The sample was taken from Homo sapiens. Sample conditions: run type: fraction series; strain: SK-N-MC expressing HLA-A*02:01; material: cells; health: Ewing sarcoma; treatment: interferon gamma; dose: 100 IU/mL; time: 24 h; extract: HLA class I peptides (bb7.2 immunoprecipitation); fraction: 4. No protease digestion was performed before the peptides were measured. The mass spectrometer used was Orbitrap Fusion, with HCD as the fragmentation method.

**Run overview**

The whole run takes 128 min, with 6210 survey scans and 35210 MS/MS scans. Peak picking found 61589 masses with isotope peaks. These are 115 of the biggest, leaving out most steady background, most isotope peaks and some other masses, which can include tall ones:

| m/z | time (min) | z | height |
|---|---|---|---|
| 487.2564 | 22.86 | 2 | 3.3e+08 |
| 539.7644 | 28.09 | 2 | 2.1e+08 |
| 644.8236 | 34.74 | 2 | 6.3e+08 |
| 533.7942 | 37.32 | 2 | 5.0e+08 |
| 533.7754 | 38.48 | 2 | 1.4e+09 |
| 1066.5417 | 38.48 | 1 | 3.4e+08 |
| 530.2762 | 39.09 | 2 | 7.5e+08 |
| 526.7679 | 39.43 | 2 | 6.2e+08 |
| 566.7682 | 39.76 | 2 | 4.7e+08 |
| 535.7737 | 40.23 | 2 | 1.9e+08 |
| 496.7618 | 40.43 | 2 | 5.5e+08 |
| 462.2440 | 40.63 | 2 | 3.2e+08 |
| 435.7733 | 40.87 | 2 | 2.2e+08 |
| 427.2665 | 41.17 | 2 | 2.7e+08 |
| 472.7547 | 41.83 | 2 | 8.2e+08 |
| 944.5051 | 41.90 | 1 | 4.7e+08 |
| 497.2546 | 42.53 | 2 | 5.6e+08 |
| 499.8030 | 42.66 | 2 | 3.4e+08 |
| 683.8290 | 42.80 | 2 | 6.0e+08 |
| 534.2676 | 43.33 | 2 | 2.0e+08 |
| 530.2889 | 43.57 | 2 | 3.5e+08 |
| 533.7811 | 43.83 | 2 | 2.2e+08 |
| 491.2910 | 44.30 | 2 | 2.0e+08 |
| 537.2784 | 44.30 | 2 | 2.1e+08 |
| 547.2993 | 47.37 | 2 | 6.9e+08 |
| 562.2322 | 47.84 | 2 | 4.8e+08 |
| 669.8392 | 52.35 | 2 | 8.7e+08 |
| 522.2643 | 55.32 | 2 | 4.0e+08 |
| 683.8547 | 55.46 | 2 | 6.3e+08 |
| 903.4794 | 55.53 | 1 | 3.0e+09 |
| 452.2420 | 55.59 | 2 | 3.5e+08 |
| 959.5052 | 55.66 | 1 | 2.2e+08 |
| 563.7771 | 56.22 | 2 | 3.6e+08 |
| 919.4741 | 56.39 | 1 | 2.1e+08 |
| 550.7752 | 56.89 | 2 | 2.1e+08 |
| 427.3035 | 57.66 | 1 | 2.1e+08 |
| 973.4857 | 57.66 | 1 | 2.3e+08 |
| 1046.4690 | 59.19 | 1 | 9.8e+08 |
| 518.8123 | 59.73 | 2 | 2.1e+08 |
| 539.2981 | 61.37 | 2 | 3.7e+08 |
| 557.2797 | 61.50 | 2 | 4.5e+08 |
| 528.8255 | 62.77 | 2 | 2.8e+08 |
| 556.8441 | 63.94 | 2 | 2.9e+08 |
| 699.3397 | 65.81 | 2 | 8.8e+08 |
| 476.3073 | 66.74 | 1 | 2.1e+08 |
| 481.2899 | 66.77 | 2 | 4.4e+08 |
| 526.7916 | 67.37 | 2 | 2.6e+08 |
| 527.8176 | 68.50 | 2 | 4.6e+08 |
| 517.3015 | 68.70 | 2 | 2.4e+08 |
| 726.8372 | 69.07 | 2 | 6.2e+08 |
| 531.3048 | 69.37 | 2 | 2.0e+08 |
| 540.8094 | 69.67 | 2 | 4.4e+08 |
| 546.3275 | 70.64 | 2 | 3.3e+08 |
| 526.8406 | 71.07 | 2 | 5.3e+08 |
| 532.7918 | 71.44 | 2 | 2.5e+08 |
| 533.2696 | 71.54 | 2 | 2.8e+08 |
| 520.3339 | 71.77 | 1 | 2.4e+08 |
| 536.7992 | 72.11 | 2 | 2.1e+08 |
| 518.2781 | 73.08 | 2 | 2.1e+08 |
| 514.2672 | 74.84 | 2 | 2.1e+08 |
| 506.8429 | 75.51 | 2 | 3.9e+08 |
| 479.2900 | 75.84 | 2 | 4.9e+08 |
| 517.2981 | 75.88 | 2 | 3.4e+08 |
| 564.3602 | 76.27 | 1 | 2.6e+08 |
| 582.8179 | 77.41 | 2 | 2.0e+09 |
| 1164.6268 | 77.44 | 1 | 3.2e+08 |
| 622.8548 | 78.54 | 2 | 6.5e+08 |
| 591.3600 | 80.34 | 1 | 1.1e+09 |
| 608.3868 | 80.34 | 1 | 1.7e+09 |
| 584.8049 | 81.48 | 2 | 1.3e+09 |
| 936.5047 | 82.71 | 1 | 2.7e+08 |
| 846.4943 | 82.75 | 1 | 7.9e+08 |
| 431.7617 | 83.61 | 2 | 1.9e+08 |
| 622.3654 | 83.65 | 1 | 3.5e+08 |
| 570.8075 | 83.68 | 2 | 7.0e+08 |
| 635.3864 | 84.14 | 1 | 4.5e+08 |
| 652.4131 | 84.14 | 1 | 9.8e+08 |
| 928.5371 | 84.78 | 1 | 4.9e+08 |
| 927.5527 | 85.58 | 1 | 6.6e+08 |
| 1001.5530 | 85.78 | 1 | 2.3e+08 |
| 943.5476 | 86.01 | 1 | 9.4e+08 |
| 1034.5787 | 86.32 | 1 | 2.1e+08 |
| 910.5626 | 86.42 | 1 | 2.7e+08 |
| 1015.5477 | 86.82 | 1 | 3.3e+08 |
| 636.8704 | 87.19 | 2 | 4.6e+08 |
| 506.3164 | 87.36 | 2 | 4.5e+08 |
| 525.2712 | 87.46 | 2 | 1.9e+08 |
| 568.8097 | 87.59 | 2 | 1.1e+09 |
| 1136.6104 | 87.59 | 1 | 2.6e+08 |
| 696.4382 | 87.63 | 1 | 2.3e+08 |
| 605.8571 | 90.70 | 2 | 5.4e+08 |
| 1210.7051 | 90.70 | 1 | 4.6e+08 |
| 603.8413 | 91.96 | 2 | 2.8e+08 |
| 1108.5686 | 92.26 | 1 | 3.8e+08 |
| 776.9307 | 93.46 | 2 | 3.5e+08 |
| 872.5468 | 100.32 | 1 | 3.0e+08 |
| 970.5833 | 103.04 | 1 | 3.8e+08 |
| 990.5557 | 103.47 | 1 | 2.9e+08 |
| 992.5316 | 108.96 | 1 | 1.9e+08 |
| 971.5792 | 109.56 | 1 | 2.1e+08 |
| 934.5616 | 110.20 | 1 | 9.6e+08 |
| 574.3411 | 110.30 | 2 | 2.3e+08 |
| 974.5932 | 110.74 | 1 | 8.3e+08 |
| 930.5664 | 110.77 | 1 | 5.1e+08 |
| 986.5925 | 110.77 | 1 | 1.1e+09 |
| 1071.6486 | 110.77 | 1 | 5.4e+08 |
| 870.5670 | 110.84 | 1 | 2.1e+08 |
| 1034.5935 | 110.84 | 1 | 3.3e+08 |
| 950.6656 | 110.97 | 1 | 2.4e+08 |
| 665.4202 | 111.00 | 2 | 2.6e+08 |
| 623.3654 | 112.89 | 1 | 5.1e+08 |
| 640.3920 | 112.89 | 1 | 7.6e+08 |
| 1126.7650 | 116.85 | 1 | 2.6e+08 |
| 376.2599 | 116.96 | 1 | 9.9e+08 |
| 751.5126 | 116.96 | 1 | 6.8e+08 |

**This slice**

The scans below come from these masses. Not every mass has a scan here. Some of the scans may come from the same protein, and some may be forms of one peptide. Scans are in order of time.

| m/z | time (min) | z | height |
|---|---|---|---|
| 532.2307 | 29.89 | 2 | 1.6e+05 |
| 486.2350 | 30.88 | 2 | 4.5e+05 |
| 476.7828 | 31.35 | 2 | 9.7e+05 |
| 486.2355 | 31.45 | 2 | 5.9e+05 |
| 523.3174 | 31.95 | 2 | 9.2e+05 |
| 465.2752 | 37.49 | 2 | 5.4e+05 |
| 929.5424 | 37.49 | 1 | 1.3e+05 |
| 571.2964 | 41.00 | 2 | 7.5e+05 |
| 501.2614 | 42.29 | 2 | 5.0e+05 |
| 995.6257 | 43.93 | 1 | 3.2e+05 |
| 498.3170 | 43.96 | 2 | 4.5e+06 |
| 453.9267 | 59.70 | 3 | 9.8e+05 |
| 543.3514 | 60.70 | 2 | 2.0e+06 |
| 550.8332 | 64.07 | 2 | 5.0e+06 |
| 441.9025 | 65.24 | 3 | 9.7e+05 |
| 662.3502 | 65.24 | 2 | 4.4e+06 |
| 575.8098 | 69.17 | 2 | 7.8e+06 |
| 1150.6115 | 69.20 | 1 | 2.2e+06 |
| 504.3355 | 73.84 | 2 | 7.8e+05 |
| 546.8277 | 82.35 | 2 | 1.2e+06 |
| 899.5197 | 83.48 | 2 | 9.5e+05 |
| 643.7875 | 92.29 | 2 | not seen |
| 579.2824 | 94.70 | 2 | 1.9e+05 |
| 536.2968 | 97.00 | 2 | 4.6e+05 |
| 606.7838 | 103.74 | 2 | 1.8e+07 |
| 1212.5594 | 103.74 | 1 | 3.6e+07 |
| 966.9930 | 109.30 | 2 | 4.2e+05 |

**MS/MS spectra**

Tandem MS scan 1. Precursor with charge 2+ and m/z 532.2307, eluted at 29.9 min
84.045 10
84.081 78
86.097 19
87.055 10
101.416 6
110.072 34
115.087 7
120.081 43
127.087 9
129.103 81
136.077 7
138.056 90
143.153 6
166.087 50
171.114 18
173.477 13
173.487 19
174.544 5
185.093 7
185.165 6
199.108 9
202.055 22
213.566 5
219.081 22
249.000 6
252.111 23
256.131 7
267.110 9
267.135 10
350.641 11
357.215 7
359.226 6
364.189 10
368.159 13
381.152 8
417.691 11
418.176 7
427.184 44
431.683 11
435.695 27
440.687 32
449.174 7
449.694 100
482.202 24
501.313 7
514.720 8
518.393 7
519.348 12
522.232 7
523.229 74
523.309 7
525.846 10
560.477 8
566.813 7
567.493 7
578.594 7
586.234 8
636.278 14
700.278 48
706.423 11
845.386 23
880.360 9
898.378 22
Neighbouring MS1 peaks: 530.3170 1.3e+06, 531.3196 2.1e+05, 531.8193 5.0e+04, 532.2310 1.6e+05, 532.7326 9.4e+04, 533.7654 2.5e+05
Assigned peaks: 449.694 = b8++ | 523.229 = parent-H2O++ | 166.087 = y1+ | 700.278 = b6+ | 120.081 = immonium F | 110.072 = immonium H | 440.687 = b8-H2O++ | 482.202 = internal TEHN | 252.111 = internal HN | 845.386 = y7+ | 898.378 = b8+ | 219.081 = b2+ | 171.114 = internal PT-CO | 636.278 = b6-CH4SO+ | 368.159 = internal TEH | 350.641 = b6++ | 364.189 = y3+ | 267.135 = y2+ | 84.045 = immonium E-H2O | 87.055 = immonium N | 267.110 = internal EH | 199.108 = internal PT | 586.234 = b5+ | 381.152 = internal EHN | 449.174 = b4+ | 256.131 = b3-CH4SO+ | 522.232 = b5-CH4SO+
Shortlist:
1) AM(ox)TEHNPTF [near certain, 99%]
Source protein: Serine/threonine-protein kinase ULK4 (ULK4, Q96C45)

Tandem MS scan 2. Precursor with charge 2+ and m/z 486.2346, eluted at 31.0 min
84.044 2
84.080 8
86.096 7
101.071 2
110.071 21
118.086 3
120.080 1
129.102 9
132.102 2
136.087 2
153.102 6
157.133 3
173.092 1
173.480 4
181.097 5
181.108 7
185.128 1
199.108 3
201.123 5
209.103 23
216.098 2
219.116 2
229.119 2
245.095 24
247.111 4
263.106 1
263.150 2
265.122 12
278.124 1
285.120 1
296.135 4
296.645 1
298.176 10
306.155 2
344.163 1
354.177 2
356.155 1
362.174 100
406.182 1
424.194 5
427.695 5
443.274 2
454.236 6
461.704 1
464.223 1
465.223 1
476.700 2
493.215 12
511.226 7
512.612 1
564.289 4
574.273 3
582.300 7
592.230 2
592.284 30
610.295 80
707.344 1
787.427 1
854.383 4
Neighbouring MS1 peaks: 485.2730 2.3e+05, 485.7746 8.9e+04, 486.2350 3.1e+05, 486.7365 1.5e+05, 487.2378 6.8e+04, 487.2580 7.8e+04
Assigned peaks: 362.174 = y3+ | 610.295 = b6+ | 592.284 = b6-H2O+ | 245.095 = internal PM(ox) | 209.103 = b2+ | 110.071 = immonium H | 265.122 = y2+ | 493.215 = b5-H2O+ | 298.176 = y3-CH4SO+ | 511.226 = b5+ | 582.300 = a6+ | 181.108 = a2+ | 454.236 = parent-CH4SO++ | 201.123 = y2-CH4SO+ | 427.695 = b8++ | 424.194 = b4+ | 854.383 = b8+ | 296.135 = b3+ | 247.111 = b5-H2O++ | 118.086 = y1+ | 101.071 = immonium Q | 216.098 = internal SQ | 84.044 = immonium Q-NH3 | 354.177 = b7++ | 344.163 = y3-H2O+ | 707.344 = b7+ | 278.124 = b3-H2O+ | 406.182 = b4-H2O+ | 296.645 = b6-H2O++
Shortlist:
1) HASQSVPM(ox)V [near certain, 99%]
Source protein: Nucleoprotein TPR (TPR, P12270)

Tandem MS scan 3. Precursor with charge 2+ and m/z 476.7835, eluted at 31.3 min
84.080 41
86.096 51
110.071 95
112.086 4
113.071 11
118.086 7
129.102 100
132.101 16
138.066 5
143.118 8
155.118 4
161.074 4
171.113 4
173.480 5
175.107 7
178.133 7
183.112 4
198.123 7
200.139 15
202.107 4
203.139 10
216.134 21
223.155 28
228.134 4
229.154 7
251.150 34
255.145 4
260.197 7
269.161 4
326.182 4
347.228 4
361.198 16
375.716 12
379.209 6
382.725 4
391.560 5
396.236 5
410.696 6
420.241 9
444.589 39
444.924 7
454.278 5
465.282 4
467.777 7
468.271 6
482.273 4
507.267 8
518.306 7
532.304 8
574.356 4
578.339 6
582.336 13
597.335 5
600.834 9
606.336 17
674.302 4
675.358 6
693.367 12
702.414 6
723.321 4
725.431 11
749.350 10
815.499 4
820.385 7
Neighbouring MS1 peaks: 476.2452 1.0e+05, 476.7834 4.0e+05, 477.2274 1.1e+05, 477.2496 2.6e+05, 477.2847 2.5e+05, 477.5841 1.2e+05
Assigned peaks: 110.071 = immonium H | 86.096 = immonium L/I | 84.080 = immonium K-NH3 | 251.150 = b2+ | 223.155 = a2+ | 216.134 = internal SK | 606.336 = b6+ | 132.101 = y1+ | 361.198 = b3-H2O+ | 693.367 = b7+ | 507.267 = b5+ | 260.197 = y2+ | 467.777 = parent-H2O++ | 198.123 = internal SK-H2O | 675.358 = b7-H2O+ | 702.414 = y7+ | 578.339 = a6+ | 468.271 = parent-NH3++ | 379.209 = b3+ | 815.499 = y8+ | 347.228 = y3+ | 574.356 = y6+ | 228.134 = internal AGV
Shortlist:
1) HLQAGVSKL [near certain, 99%]
Source protein: Cytoplasmic dynein 2 heavy chain 1 (DYNC2H1, Q8NCM8)

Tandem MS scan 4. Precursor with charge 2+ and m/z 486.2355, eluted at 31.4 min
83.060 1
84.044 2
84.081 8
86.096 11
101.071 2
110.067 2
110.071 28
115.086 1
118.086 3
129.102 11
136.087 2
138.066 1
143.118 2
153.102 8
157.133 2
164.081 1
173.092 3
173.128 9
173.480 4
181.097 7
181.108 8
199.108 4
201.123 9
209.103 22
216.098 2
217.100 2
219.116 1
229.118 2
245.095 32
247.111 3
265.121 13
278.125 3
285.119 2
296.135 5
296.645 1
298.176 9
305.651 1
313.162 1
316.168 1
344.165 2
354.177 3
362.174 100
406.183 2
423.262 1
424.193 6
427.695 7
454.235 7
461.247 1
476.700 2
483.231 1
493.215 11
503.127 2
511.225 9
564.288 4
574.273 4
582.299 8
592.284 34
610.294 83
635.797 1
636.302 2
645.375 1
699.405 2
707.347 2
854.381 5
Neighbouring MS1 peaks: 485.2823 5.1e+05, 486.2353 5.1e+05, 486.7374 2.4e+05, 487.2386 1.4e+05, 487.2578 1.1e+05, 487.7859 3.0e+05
The same precursor as scan 2 and at about the same time. The peaks in common include that scan's b6+, b7+, b7++, b8+, b8++, y1+, y2+ and y3+.
Assigned peaks: 362.174 = y3+ | 610.294 = b6+ | 592.284 = b6-H2O+ | 245.095 = internal PM(ox) | 110.071 = immonium H | 209.103 = b2+ | 265.121 = y2+ | 493.215 = b5-H2O+ | 511.225 = b5+ | 298.176 = y3-CH4SO+ | 201.123 = y2-CH4SO+ | 582.299 = a6+ | 181.108 = a2+ | 427.695 = b8++ | 454.235 = parent-CH4SO++ | 424.193 = b4+ | 296.135 = b3+ | 854.381 = b8+ | 354.177 = b7++ | 118.086 = y1+ | 247.111 = b5-H2O++ | 278.125 = b3-H2O+ | 84.044 = immonium Q-NH3 | 344.165 = y3-H2O+ | 217.100 = internal PM(ox)-CO | 406.183 = b4-H2O+ | 216.098 = internal SQ | 101.071 = immonium Q | 707.347 = b7+ | 305.651 = b6++ | 461.247 = y4+ | 296.645 = b6-H2O++ | 483.231 = a5+
Shortlist:
1) HASQSVPM(ox)V [near certain, 99%]
Source protein: Nucleoprotein TPR (TPR, P12270)

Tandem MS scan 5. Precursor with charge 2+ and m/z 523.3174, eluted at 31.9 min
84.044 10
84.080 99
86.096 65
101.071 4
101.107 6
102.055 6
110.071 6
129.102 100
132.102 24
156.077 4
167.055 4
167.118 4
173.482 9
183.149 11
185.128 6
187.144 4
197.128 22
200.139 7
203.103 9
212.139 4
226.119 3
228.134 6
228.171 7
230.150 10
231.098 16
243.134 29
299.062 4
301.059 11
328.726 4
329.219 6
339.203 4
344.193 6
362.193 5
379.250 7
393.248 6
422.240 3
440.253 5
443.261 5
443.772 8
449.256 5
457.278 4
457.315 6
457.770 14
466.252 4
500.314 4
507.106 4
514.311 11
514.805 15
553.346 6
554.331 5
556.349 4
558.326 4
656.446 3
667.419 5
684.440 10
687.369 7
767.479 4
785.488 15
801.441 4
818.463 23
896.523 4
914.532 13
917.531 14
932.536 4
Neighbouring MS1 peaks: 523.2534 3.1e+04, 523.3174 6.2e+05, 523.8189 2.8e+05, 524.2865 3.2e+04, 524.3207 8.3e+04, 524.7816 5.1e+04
Assigned peaks: 84.080 = immonium K-NH3 | 86.096 = immonium L/I | 243.134 = y2-H2O+ | 132.102 = y1+ | 818.463 = y7+ | 231.098 = internal TE | 514.805 = parent-NH3++ | 785.488 = b7+ | 917.531 = y8+ | 457.770 = b8++ | 914.532 = b8+ | 514.311 = parent-H2O++ | 84.044 = immonium E-H2O | 684.440 = b6+ | 230.150 = internal TK | 203.103 = internal TE-CO | 200.139 = internal NI-CO | 228.171 = b2+ | 228.134 = internal NI | 553.346 = b5-H2O+ | 102.055 = immonium E | 344.193 = internal TKN | 393.248 = b7++ | 457.315 = b4+ | 329.219 = b3+ | 101.107 = a1+ | 449.256 = b8-NH3++ | 554.331 = b5-NH3+ | 362.193 = y3+ | 443.261 = internal VTKN | 667.419 = b6-NH3+ | 896.523 = b8-H2O+ | 767.479 = b7-H2O+ | 212.139 = internal TK-H2O | 457.278 = internal TKNI | 801.441 = y7-NH3+ | 656.446 = a6+
Shortlist:
1) KVTKNITEI [near certain, 98%]
Source protein: Troponin I, cardiac muscle (TNNI3, P19429)

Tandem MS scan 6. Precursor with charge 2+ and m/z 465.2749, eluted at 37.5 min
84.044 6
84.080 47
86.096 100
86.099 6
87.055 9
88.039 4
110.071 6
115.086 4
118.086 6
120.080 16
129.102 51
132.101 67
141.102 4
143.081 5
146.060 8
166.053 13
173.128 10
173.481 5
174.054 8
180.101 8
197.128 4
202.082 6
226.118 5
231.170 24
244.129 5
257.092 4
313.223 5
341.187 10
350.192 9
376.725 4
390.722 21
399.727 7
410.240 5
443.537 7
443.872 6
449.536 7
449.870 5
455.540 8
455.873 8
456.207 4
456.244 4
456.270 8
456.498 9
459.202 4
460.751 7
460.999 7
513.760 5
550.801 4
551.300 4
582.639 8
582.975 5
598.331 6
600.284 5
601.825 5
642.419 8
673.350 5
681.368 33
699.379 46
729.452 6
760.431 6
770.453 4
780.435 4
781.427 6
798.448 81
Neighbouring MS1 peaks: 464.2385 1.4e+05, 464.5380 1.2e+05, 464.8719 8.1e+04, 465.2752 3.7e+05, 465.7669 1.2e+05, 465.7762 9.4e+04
Assigned peaks: 86.096 = immonium L/I | 798.448 = b8+ | 132.101 = y1+ | 84.080 = immonium K-NH3 | 699.379 = b7+ | 681.368 = b7-H2O+ | 231.170 = y2+ | 390.722 = b8-H2O++ | 341.187 = b7-H2O++ | 87.055 = immonium N | 350.192 = b7++ | 456.270 = parent-H2O++ | 399.727 = b8++ | 598.331 = b6+ | 781.427 = b8-NH3+ | 410.240 = b4-NH3+ | 313.223 = b3+ | 780.435 = b8-H2O+ | 770.453 = a8+
Shortlist:
1) KLANNGTVL [near certain, 99%]
Source protein: 5'-nucleotidase domain-containing protein 1 (NT5DC1, Q5TFE4)

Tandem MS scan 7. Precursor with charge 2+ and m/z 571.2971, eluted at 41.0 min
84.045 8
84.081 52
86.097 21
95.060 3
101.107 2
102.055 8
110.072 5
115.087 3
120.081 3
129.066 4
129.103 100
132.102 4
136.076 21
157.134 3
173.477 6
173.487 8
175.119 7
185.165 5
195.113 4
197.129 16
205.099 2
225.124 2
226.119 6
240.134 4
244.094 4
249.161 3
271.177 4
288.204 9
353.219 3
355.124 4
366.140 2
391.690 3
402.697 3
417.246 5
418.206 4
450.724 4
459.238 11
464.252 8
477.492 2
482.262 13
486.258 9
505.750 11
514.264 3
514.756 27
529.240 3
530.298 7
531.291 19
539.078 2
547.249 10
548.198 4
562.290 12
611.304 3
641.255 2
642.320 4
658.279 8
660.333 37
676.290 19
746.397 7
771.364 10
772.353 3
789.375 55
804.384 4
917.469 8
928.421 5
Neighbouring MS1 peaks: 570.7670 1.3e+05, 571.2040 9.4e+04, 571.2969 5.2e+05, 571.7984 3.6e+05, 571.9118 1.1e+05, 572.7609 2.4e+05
Assigned peaks: 789.375 = y6+ | 84.081 = immonium K-NH3 | 660.333 = y5+ | 86.097 = immonium L/I | 531.291 = y4+ | 197.129 = a2+ | 482.262 = b4+ | 562.290 = parent-H2O++ | 505.750 = b8++ | 459.238 = y7++ | 771.364 = y6-H2O+ | 288.204 = y2+ | 102.055 = immonium E | 464.252 = b4-H2O+ | 84.045 = a1+ | 917.469 = y7+ | 417.246 = y3+ | 642.320 = y5-H2O+ | 271.177 = y2-NH3+ | 450.724 = y7-NH3++ | 132.102 = y1+ | 244.094 = internal EN | 353.219 = b3+ | 514.264 = y4-NH3+ | 611.304 = b5+ | 529.240 = internal ENER | 772.353 = y6-NH3+ | 101.107 = immonium K | 225.124 = b2+
Shortlist:
1) (pyro)-QLKEENERL [near certain, 99%]
Source protein: CCAAT/enhancer-binding protein gamma (CEBPG, P53567)

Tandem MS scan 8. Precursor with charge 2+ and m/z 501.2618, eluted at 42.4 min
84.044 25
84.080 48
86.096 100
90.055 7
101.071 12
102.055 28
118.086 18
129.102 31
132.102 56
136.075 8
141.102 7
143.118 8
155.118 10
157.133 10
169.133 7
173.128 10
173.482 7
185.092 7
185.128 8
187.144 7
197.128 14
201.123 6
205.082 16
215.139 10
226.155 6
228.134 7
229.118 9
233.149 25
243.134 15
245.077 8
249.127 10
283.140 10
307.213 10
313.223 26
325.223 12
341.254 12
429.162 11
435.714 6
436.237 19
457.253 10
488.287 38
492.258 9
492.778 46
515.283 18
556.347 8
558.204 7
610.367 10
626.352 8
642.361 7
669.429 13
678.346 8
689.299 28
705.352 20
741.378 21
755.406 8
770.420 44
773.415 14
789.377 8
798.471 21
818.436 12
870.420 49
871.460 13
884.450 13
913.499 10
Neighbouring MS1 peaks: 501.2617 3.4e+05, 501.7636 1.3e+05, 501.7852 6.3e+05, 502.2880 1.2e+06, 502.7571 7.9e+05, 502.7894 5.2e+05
Assigned peaks: 86.096 = immonium L/I | 132.102 = y1+ | 870.420 = b8+ | 84.080 = immonium K-NH3 | 689.299 = y6+ | 102.055 = immonium E | 313.223 = b3+ | 84.044 = immonium E-H2O | 741.378 = b7+ | 243.134 = y2-H2O+ | 197.128 = b4-NH3++ | 429.162 = internal PSED | 492.258 = parent-H2O++ | 626.352 = b6+ | 558.204 = internal PSEDE | 435.714 = b8++
Shortlist:
1) KLAPSEDEL [very likely, 95%]
Source protein: Activating transcription factor 7-interacting protein 1 (ATF7IP, Q6VMQ6)
Probable second peptide in the scan: KPVYPGQTL (2+, m/z 501.79): 226.155 = b2+ | 233.149 = y2+ | 325.223 = b3+ | 488.287 = b4+ | 515.283 = y5+ | 642.361 = b6+ | 678.346 = y6+ | 770.420 = b7+

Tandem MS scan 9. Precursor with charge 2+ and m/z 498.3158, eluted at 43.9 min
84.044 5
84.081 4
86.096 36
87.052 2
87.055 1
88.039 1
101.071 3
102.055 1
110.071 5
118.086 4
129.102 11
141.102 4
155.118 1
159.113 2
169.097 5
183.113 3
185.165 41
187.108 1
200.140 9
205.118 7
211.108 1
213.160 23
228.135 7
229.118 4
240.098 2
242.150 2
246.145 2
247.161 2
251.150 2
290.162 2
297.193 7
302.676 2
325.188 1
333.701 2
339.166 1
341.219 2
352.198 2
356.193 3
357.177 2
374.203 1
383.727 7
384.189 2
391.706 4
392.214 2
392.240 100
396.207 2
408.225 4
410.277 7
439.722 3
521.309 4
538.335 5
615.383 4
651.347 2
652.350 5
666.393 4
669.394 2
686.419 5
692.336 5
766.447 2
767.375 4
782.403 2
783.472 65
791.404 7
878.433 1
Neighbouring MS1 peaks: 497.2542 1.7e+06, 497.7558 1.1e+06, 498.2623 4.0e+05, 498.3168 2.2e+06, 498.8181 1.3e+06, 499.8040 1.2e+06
Assigned peaks: 392.240 = y7++ | 783.472 = y7+ | 185.165 = a2+ | 86.096 = immonium L/I | 213.160 = b2+ | 200.140 = internal AK | 410.277 = internal IPAK | 228.135 = y2-H2O+ | 383.727 = y7-NH3++ | 297.193 = internal PAK | 169.097 = internal PA | 538.335 = internal PAKIQ | 84.044 = immonium Q-NH3 | 686.419 = y6+ | 118.086 = y1+ | 141.102 = internal PA-CO | 666.393 = internal PAKIQQ | 84.081 = immonium K-NH3 | 615.383 = y5+ | 229.118 = y2-NH3+ | 101.071 = immonium Q | 356.193 = y3-H2O+ | 357.177 = y3-NH3+ | 246.145 = y2+ | 669.394 = y6-NH3+ | 766.447 = y7-NH3+ | 242.150 = internal IQ | 374.203 = y3+
Shortlist:
1) VIPAKIQQV [near certain, 99%]
Source protein: Cytoplasmic dynein 2 heavy chain 1 (DYNC2H1, Q8NCM8)

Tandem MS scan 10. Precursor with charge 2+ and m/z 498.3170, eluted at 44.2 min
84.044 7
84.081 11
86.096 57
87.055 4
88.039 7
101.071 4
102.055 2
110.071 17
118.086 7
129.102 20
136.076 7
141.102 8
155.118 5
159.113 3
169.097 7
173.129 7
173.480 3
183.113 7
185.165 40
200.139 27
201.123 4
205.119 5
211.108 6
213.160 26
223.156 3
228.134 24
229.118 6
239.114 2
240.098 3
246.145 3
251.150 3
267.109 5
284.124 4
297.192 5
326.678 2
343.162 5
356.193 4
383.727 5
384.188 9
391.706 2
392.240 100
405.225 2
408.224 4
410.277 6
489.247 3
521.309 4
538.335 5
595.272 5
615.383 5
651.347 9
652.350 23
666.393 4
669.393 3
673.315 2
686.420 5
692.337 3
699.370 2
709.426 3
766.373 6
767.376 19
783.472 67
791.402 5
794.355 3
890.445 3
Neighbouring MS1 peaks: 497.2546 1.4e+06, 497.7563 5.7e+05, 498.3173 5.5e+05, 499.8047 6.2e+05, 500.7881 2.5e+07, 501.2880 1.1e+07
The same precursor as scan 9 and at about the same time. Recurring here: that scan's b2+, y1+, y2+, y5+, y6+, y7+ and y7++.
Assigned peaks: 392.240 = y7++ | 783.472 = y7+ | 86.096 = immonium L/I | 185.165 = a2+ | 200.139 = internal AK | 213.160 = b2+ | 84.081 = immonium K-NH3 | 141.102 = internal PA-CO | 84.044 = immonium Q-NH3 | 118.086 = y1+ | 169.097 = internal PA | 229.118 = y2-NH3+ | 410.277 = internal IPAK | 297.192 = internal PAK | 538.335 = internal PAKIQ | 383.727 = y7-NH3++ | 686.420 = y6+ | 615.383 = y5+ | 666.393 = internal PAKIQQ | 356.193 = y3-H2O+ | 101.071 = immonium Q | 669.393 = y6-NH3+ | 246.145 = y2+
Shortlist:
1) VIPAKIQQV [near certain, 99%]
Source protein: Cytoplasmic dynein 2 heavy chain 1 (DYNC2H1, Q8NCM8)
Probable second peptide in the scan: NLDPAVHEV (2+, m/z 497.25): 228.134 = b2+ | 343.162 = b3+ | 384.188 = y3+ | 651.347 = y6+ | 766.373 = y7+

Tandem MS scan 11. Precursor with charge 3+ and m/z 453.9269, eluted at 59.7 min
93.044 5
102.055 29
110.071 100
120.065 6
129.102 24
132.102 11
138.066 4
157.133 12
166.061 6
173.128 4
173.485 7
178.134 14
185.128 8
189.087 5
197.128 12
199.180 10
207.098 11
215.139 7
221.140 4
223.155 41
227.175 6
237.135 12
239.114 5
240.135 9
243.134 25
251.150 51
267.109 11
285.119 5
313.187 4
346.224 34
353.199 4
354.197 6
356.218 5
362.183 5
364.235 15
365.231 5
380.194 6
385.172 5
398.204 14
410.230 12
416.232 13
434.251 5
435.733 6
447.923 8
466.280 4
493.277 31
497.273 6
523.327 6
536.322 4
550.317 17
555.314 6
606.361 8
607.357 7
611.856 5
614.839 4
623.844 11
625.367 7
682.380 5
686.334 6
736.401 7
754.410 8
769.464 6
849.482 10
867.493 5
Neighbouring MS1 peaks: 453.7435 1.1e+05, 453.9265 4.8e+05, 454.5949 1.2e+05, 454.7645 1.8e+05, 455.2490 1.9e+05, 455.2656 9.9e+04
Assigned peaks: 110.071 = immonium H | 251.150 = b2+ | 223.155 = a2+ | 346.224 = b3-H2O+ | 493.277 = b4+ | 102.055 = immonium E | 243.134 = y2-H2O+ | 550.317 = b9++ | 364.235 = b3+ | 398.204 = y3+ | 237.135 = internal VH | 267.109 = internal HE | 132.102 = y1+ | 199.180 = internal LL-CO | 849.482 = y7-H2O+ | 240.135 = y4-H2O++ | 754.410 = y6+ | 447.923 = parent-H2O+++ | 606.361 = b5+ | 736.401 = y6-H2O+ | 625.367 = y5+ | 607.357 = y5-H2O+ | 555.314 = y9++ | 497.273 = y4+ | 227.175 = internal LL | 380.194 = y3-H2O+ | 867.493 = y7+ | 239.114 = internal HE-CO | 434.251 = y7++ | 365.231 = internal KVH | 611.856 = y10++ | 356.218 = internal LLE | 614.839 = b10++ | 313.187 = y5++
Shortlist:
1) HLLELEKVHEL [near certain, 99%]
Source protein: Homeobox protein Meis2 (MEIS2, O14770) (or a close relative)

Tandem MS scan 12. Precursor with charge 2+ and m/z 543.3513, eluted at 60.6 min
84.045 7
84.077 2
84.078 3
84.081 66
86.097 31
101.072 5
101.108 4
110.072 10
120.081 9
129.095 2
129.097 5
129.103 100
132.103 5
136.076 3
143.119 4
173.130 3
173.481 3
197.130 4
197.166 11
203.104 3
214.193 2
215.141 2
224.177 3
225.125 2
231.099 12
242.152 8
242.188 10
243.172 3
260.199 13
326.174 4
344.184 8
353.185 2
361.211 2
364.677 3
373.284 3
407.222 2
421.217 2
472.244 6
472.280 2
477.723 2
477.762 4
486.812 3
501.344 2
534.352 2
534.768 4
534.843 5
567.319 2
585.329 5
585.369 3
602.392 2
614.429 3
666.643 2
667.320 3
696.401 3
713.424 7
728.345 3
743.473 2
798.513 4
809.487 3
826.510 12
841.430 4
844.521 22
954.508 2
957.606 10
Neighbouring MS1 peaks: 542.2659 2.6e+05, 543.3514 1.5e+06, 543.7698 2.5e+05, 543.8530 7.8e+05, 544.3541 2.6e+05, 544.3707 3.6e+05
Assigned peaks: 84.081 = immonium K-NH3 | 86.097 = immonium L/I | 844.521 = y7+ | 260.199 = y2+ | 826.510 = b7+ | 242.188 = b2+ | 957.606 = y8+ | 344.184 = internal ITE | 713.424 = b6+ | 84.045 = immonium E-H2O | 472.244 = internal TELQ | 132.103 = y1+ | 534.843 = parent-NH3++ | 101.072 = immonium Q | 101.108 = a1+ | 798.513 = a7+ | 326.174 = internal ITE-H2O | 614.429 = y5+ | 373.284 = y3+ | 696.401 = b6-NH3+ | 809.487 = b7-NH3+ | 243.172 = y2-NH3+ | 224.177 = b2-H2O+ | 585.369 = b5+ | 214.193 = a2+ | 534.352 = parent-H2O++ | 743.473 = y6+ | 472.280 = b4+ | 501.344 = y4+
Shortlist:
1) KITELQLKL [near certain, 99%]
Source protein: Nucleoprotein TPR (TPR, P12270)

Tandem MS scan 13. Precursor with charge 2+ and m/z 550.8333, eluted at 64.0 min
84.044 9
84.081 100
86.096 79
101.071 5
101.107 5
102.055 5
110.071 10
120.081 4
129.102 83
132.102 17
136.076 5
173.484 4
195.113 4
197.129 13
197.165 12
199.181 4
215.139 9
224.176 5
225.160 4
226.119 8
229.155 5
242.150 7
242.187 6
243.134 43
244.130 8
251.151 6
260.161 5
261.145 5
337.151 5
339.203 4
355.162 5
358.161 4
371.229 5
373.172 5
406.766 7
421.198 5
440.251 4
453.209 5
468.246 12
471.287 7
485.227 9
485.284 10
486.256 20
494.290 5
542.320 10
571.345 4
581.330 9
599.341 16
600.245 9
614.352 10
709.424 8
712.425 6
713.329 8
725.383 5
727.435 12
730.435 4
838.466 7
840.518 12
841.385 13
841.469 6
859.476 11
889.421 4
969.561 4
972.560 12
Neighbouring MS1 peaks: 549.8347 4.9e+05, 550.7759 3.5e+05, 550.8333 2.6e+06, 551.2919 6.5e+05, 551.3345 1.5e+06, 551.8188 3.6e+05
Assigned peaks: 84.081 = immonium K-NH3 | 86.096 = immonium L/I | 243.134 = y2-H2O+ | 486.256 = b4+ | 132.102 = y1+ | 468.246 = b4-H2O+ | 727.435 = b6+ | 972.560 = y8+ | 840.518 = b7+ | 859.476 = y7+ | 485.284 = b8++ | 542.320 = parent-NH3++ | 614.352 = b5+ | 84.044 = immonium E-H2O | 244.130 = internal DK | 709.424 = b6-H2O+ | 712.425 = y6-H2O+ | 841.469 = y7-H2O+ | 242.187 = b2+ | 101.107 = a1+ | 224.176 = b2-H2O+ | 371.229 = b3+ | 102.055 = immonium E | 355.162 = internal EDK-H2O | 261.145 = y2+ | 373.172 = internal EDK | 358.161 = internal LED | 225.160 = b2-NH3+ | 730.435 = y6+ | 969.561 = b8+
Shortlist:
1) KLEDKILEL [near certain, 99%]
Source protein: MAP3K12-binding inhibitory protein 1 (MBIP, Q9NS73)

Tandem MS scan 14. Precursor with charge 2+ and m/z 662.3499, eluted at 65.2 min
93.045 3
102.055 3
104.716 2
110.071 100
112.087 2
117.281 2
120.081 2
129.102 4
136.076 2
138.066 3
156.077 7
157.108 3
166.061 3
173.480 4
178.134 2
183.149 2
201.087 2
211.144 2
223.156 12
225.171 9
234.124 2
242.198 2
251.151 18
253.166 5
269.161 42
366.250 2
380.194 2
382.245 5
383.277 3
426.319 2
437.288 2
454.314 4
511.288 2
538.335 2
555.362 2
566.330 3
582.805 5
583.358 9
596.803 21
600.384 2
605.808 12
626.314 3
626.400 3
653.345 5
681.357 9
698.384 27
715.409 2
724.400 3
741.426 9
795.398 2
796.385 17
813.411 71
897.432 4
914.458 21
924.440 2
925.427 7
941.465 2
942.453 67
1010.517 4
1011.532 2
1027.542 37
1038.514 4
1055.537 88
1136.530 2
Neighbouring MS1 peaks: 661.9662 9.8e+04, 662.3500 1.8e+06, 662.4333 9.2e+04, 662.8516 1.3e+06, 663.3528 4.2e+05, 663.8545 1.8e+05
Assigned peaks: 110.071 = immonium H | 1055.537 = b9+ | 813.411 = b7+ | 942.453 = b8+ | 269.161 = y2+ | 1027.542 = a9+ | 698.384 = b6+ | 596.803 = b10++ | 914.458 = a8+ | 251.151 = y2-H2O+ | 796.385 = b7-NH3+ | 583.358 = b5+ | 681.357 = b6-NH3+ | 925.427 = b8-NH3+ | 653.345 = parent-H2O++ | 382.245 = y3+ | 253.166 = b2-NH3+ | 1038.514 = b9-NH3+ | 454.314 = b4+ | 102.055 = immonium E | 383.277 = b3+ | 566.330 = b5-NH3+ | 626.314 = y5+ | 366.250 = b3-NH3+ | 511.288 = y4+ | 380.194 = internal ELH | 555.362 = a5+ | 112.087 = immonium R-NH3 | 426.319 = a4+ | 924.440 = b8-H2O+ | 242.198 = a2+ | 437.288 = b4-NH3+ | 201.087 = internal AE | 795.398 = b7-H2O+
Shortlist:
1) RLLAEDDELHL [near certain, 99%]
Source protein: 3-keto-steroid reductase/17-beta-hydroxysteroid dehydrogenase 7 (HSD17B7, P56937)

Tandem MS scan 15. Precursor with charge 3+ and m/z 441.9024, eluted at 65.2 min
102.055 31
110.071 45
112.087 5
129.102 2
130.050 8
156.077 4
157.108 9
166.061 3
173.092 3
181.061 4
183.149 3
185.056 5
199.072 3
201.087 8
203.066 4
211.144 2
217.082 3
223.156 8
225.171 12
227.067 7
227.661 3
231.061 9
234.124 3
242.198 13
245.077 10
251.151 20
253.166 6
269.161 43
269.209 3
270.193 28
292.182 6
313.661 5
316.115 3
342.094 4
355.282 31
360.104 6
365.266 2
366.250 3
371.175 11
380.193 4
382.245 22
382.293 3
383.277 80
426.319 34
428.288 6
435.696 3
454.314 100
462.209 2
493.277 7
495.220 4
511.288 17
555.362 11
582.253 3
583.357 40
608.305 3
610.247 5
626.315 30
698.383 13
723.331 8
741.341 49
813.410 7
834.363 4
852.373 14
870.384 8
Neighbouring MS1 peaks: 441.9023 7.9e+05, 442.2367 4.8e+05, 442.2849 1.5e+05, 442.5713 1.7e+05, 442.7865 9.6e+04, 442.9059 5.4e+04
The same neutral mass as scan 14, at another charge and at about the same time. Shared peaks include scan 14's b4+, b5+, b6+, b7+, y2+, y3+, y4+ and y5+.
Assigned peaks: 454.314 = b4+ | 383.277 = b3+ | 741.341 = y6+ | 110.071 = immonium H | 269.161 = y2+ | 583.357 = b5+ | 426.319 = a4+ | 355.282 = a3+ | 102.055 = immonium E | 626.315 = y5+ | 270.193 = b2+ | 382.245 = y3+ | 251.151 = y2-H2O+ | 511.288 = y4+ | 852.373 = y7-H2O+ | 698.383 = b6+ | 242.198 = a2+ | 371.175 = y6++ | 555.362 = a5+ | 245.077 = internal ED | 231.061 = internal DD | 723.331 = y6-H2O+ | 201.087 = internal AE | 870.384 = y7+ | 493.277 = y4-H2O+ | 813.410 = b7+ | 227.067 = internal ED-H2O | 292.182 = b5++ | 360.104 = internal EDD | 253.166 = b2-NH3+ | 112.087 = immonium R-NH3 | 313.661 = y5++ | 342.094 = internal EDD-H2O | 380.193 = internal ELH | 203.066 = internal DD-CO | 495.220 = internal DELH | 316.115 = internal AED | 227.661 = b4++ | 366.250 = b3-NH3+ | 173.092 = internal AE-CO | 435.696 = y7++ | 608.305 = y5-H2O+ | 217.082 = internal ED-CO | 365.266 = b3-H2O+ | 462.209 = y8-H2O++
Shortlist:
1) RLLAEDDELHL [near certain, 99%]
Source protein: 3-keto-steroid reductase/17-beta-hydroxysteroid dehydrogenase 7 (HSD17B7, P56937)

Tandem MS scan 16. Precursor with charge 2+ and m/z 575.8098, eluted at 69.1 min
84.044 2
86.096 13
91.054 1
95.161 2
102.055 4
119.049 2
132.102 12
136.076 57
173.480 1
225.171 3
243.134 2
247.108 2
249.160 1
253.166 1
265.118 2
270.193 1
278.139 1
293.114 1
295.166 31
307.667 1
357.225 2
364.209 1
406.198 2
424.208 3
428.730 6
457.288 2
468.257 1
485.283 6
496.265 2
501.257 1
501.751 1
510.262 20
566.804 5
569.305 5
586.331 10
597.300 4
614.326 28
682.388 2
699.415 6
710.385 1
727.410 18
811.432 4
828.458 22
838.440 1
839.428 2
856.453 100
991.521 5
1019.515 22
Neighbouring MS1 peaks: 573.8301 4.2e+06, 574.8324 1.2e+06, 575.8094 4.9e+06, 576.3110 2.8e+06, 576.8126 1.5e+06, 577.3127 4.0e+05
Assigned peaks: 856.453 = b7+ | 136.076 = immonium Y | 295.166 = y2+ | 614.326 = b5+ | 1019.515 = b8+ | 828.458 = a7+ | 510.262 = b8++ | 727.410 = b6+ | 86.096 = immonium L/I | 132.102 = y1+ | 586.331 = a5+ | 428.730 = b7++ | 699.415 = a6+ | 485.283 = b4+ | 991.521 = a8+ | 566.804 = parent-H2O++ | 597.300 = b5-NH3+ | 102.055 = immonium E | 424.208 = y3+ | 839.428 = b7-NH3+ | 357.225 = b3+ | 265.118 = internal EY-CO | 84.044 = immonium E-H2O | 243.134 = internal EL | 457.288 = a4+ | 406.198 = y3-H2O+ | 253.166 = b2-NH3+ | 710.385 = b6-NH3+ | 270.193 = b2+ | 501.751 = b8-NH3++ | 501.257 = b8-H2O++ | 468.257 = b4-NH3+ | 364.209 = b6++ | 838.440 = b7-H2O+ | 293.114 = internal EY | 307.667 = b5++
Shortlist:
1) RLSQELEYL [near certain, 99%]
Source protein: Nucleoprotein TPR (TPR, P12270)

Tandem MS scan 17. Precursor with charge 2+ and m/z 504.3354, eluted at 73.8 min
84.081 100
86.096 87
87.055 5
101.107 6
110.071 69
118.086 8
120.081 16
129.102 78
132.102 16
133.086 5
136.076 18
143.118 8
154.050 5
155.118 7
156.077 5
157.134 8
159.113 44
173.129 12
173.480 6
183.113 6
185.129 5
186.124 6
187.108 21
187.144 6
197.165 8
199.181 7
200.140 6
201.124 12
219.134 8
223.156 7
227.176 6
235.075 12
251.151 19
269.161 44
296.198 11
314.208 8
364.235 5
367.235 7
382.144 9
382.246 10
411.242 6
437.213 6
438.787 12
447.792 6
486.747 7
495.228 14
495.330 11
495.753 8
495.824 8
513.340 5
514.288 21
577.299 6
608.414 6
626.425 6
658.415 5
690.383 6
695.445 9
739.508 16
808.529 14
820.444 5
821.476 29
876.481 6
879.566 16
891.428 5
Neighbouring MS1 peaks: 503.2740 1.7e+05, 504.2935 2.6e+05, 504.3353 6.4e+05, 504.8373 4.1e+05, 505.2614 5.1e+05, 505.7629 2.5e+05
Assigned peaks: 84.081 = immonium K-NH3 | 86.096 = immonium L/I | 110.071 = immonium H | 269.161 = y2+ | 251.151 = y2-H2O+ | 739.508 = b7+ | 879.566 = y8+ | 132.102 = y1+ | 808.529 = y7+ | 438.787 = b8++ | 495.330 = y4+ | 296.198 = b3-NH3+ | 382.246 = y3+ | 695.445 = y6+ | 495.824 = parent-NH3++ | 314.208 = internal LSI | 626.425 = b6+ | 101.107 = a1+ | 183.113 = b2-NH3+ | 200.140 = b2+ | 608.414 = y5+ | 513.340 = b5+ | 364.235 = y3-H2O+
Shortlist:
1) KALSIILHL [near certain, 99%]
Source protein: Protein fem-1 homolog C (FEM1C, Q96JP0)
Probable second peptide in the scan: SM(ox)FLPPTTV (2+, m/z 504.76): 118.086 = y1+ | 219.134 = y2+ | 235.075 = b2+ | 382.144 = b3+ | 495.228 = b4+ | 514.288 = y5+ | 891.428 = b8+

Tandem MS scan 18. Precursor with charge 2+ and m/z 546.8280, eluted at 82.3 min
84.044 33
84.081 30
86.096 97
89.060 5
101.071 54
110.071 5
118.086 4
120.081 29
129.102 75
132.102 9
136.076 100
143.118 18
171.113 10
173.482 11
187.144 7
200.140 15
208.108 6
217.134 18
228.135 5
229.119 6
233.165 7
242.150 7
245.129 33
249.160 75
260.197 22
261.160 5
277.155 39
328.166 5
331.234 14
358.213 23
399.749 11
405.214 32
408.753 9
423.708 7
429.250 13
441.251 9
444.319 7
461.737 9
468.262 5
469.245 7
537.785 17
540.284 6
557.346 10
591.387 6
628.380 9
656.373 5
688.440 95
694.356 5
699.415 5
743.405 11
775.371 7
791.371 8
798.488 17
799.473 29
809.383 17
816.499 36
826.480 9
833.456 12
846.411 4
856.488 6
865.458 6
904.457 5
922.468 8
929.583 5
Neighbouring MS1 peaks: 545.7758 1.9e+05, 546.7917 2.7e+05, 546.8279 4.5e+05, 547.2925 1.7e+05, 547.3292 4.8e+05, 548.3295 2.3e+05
Assigned peaks: 136.076 = immonium Y | 86.096 = immonium L/I | 688.440 = y6+ | 249.160 = a2+ | 101.071 = immonium Q | 277.155 = b2+ | 816.499 = y7+ | 84.044 = immonium Q-NH3 | 245.129 = internal PF | 405.214 = b3+ | 84.081 = immonium K-NH3 | 799.473 = y7-NH3+ | 120.081 = immonium F | 358.213 = internal PFL | 260.197 = y2+ | 217.134 = internal PF-CO | 200.140 = internal AK | 331.234 = y3+ | 429.250 = internal PFLA | 833.456 = b7+ | 557.346 = internal PFLAK | 132.102 = y1+ | 408.753 = y7++ | 242.150 = internal LQ | 444.319 = y4+ | 233.165 = internal FL-CO | 591.387 = y5+ | 929.583 = y8+ | 261.160 = internal FL
Shortlist:
1) YLQPFLAKL [near certain, 99%]
Source protein: MAP3K12-binding inhibitory protein 1 (MBIP, Q9NS73)

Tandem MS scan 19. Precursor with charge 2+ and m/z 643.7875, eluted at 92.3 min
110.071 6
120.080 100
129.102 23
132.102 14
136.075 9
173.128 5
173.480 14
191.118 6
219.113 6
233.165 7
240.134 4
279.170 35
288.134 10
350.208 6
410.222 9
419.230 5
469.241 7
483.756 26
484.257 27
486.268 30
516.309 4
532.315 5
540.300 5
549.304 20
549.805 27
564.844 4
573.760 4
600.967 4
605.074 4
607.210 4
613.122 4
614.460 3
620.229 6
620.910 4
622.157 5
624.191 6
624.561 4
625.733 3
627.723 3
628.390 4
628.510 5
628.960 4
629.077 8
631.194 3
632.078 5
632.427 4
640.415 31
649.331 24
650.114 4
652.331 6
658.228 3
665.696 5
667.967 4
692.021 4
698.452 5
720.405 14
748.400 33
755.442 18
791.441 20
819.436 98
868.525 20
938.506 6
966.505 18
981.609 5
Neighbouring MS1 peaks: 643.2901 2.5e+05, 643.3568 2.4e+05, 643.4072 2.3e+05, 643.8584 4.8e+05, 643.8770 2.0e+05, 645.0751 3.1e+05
Assigned peaks: none made
Shortlist: unassigned

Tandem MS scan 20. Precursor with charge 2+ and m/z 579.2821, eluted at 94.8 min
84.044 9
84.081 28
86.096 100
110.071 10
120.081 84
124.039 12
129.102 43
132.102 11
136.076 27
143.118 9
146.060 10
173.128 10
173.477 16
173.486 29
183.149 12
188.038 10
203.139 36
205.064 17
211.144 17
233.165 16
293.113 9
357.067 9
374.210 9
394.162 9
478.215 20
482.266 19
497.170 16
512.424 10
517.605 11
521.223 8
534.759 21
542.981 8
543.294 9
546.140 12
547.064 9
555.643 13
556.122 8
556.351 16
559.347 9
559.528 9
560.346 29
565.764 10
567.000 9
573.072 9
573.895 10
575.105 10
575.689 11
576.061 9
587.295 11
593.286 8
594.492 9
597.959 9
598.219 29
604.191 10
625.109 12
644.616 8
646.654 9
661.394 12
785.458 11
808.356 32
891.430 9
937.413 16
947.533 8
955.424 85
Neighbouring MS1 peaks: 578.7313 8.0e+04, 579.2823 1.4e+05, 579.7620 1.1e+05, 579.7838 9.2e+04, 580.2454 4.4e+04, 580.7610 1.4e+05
Assigned peaks: 86.096 = immonium L/I | 955.424 = b8+ | 120.081 = immonium F | 203.139 = y2+ | 808.356 = b7+ | 598.219 = b5+ | 560.346 = y5+ | 136.076 = immonium Y | 205.064 = b2+ | 211.144 = internal PL | 937.413 = b8-H2O+ | 497.170 = b4+ | 183.149 = internal PL-CO | 661.394 = y6+ | 891.430 = b8-CH4SO+ | 394.162 = internal YET | 84.044 = immonium E-H2O | 293.113 = internal YE
Shortlist:
1) GM(ox)YETPLFLA [near certain, 99%]
Source protein: Nucleoprotein TPR (TPR, P12270)

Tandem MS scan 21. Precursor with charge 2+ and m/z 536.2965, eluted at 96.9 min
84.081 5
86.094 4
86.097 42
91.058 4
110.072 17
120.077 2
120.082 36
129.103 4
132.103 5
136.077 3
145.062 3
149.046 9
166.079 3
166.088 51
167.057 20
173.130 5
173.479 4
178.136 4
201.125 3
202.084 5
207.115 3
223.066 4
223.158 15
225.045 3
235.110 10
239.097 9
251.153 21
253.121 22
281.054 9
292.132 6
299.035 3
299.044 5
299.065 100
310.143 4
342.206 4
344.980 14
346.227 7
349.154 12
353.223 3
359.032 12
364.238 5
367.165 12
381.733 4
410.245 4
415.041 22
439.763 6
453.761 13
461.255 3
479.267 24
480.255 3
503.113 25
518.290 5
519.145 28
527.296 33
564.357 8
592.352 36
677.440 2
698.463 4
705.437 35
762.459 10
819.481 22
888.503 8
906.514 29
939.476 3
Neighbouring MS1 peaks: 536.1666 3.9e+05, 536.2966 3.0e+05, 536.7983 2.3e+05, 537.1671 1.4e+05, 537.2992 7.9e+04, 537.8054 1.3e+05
Assigned peaks: 166.088 = y1+ | 86.097 = immonium L/I | 592.352 = b5+ | 120.082 = immonium F | 705.437 = b6+ | 527.296 = parent-H2O++ | 906.514 = b9+ | 479.267 = b4+ | 819.481 = b8+ | 253.121 = y2+ | 251.153 = b2+ | 110.072 = immonium H | 223.158 = a2+ | 453.761 = b9++ | 349.154 = y4-H2O+ | 367.165 = y4+ | 235.110 = y2-H2O+ | 762.459 = b7+ | 888.503 = b9-H2O+ | 564.357 = a5+ | 346.227 = b3-H2O+ | 292.132 = y3-H2O+ | 202.084 = internal GGS | 364.238 = b3+ | 342.206 = internal LLD | 310.143 = y3+ | 410.245 = b8++ | 381.733 = b7++ | 480.255 = y5+ | 145.062 = internal GS | 353.223 = b6++ | 461.255 = b4-H2O+ | 677.440 = a6+
Shortlist:
1) HLLDIIGGSF [near certain, 99%]
Source protein: Cytoplasmic dynein 2 heavy chain 1 (DYNC2H1, Q8NCM8)

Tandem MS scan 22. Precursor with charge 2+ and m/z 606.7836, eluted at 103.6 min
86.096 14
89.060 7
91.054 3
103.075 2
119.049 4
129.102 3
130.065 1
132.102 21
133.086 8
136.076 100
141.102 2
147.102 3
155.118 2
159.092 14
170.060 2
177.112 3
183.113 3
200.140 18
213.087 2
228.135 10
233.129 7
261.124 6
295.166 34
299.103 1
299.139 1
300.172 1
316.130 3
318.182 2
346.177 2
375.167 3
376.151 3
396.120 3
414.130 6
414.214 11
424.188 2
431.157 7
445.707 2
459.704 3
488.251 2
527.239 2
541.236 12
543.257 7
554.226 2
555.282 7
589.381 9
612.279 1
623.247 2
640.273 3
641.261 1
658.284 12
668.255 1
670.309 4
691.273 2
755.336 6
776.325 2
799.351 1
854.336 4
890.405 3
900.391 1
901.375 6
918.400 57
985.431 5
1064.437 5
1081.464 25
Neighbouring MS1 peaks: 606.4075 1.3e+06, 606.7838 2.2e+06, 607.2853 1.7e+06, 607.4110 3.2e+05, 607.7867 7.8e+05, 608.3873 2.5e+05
Assigned peaks: 136.076 = immonium Y | 918.400 = b7+ | 295.166 = y2+ | 1081.464 = b8+ | 132.102 = y1+ | 200.140 = a2+ | 86.096 = immonium L/I | 159.092 = immonium W | 658.284 = b5+ | 414.214 = b3+ | 228.135 = b2+ | 555.282 = y4+ | 233.129 = internal PY-CO | 431.157 = internal WED | 543.257 = b4+ | 755.336 = b6+ | 261.124 = internal PY | 901.375 = b7-NH3+ | 1064.437 = b8-NH3+ | 985.431 = y7+ | 670.309 = y5+ | 890.405 = a7+ | 376.151 = internal DPY | 640.273 = b5-H2O+ | 316.130 = internal WE | 424.188 = internal PYY | 213.087 = internal DP | 641.261 = b5-NH3+ | 799.351 = y6+ | 300.172 = internal LW | 900.391 = b7-H2O+
Shortlist:
1) NLWEDPYYL [near certain, 99%]
Source protein: Cytoplasmic dynein 2 heavy chain 1 (DYNC2H1, Q8NCM8)

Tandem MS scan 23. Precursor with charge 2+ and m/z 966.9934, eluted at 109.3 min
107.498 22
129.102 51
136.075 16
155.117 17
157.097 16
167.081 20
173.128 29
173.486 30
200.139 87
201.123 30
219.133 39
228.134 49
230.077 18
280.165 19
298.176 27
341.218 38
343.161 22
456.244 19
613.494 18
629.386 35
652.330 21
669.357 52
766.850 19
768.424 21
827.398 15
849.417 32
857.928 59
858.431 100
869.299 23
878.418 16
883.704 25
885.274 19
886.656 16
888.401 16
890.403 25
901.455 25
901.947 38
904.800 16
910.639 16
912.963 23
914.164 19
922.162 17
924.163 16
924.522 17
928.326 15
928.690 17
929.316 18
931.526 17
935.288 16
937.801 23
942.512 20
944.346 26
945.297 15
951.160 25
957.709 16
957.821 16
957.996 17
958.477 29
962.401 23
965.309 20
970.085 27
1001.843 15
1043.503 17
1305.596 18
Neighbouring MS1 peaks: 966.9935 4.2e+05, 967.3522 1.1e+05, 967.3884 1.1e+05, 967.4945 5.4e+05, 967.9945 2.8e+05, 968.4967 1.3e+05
Assigned peaks: none made
Shortlist: unknown

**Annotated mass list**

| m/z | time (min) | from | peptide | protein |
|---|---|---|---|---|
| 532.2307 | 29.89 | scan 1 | AM(ox)TEHNPTF | ULK4 |
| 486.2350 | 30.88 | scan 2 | HASQSVPM(ox)V | TPR |
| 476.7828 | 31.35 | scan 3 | HLQAGVSKL | DYNC2H1 |
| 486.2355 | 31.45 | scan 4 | HASQSVPM(ox)V | TPR |
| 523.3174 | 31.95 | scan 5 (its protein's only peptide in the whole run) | KVTKNITEI | TNNI3 (rests on one peptide) |
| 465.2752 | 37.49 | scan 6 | KLANNGTVL | NT5DC1 |
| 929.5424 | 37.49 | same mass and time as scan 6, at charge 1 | KLANNGTVL | NT5DC1 |
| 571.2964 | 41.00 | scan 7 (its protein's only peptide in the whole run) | (pyro)-QLKEENERL | CEBPG (rests on one peptide) |
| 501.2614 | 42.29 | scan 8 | KLAPSEDEL | ATF7IP |
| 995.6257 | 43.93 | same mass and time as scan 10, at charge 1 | VIPAKIQQV | DYNC2H1 |
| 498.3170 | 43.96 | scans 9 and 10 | VIPAKIQQV | DYNC2H1 |
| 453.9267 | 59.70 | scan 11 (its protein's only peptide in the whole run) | HLLELEKVHEL | MEIS2 (or a close relative) (rests on one peptide) |
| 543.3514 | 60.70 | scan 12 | KITELQLKL | TPR |
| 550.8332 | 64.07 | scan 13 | KLEDKILEL | MBIP |
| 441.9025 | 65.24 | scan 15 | RLLAEDDELHL | HSD17B7 |
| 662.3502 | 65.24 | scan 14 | RLLAEDDELHL | HSD17B7 |
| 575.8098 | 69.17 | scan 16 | RLSQELEYL | TPR |
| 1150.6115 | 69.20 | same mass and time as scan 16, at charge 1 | RLSQELEYL | TPR |
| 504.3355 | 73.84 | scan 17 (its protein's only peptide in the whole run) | KALSIILHL | FEM1C (rests on one peptide) |
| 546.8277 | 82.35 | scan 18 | YLQPFLAKL | MBIP |
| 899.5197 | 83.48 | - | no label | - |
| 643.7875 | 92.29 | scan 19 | no label | - |
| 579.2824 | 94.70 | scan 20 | GM(ox)YETPLFLA | TPR |
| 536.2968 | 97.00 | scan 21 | HLLDIIGGSF | DYNC2H1 |
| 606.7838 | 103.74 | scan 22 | NLWEDPYYL | DYNC2H1 |
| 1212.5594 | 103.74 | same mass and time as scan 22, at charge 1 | NLWEDPYYL | DYNC2H1 |
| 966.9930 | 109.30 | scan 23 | no label | - |

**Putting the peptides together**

- Scans 2, 4, 12, 16 and 20: 4 peptides of Nucleoprotein TPR (TPR, P12270). These scans cover residues 133-141, 575-583, 2192-2201 and 2236-2244 of its 2363 residues.
- Scans 3, 9, 10, 21 and 22: 4 peptides of Cytoplasmic dynein 2 heavy chain 1 (DYNC2H1, Q8NCM8). These scans cover residues 250-259, 271-279, 595-603 and 2896-2904 of its 4307 residues.
- Scans 13 and 18: 2 peptides of MAP3K12-binding inhibitory protein 1 (MBIP, Q9NS73). These scans cover residues 81-89 and 277-285 of its 344 residues.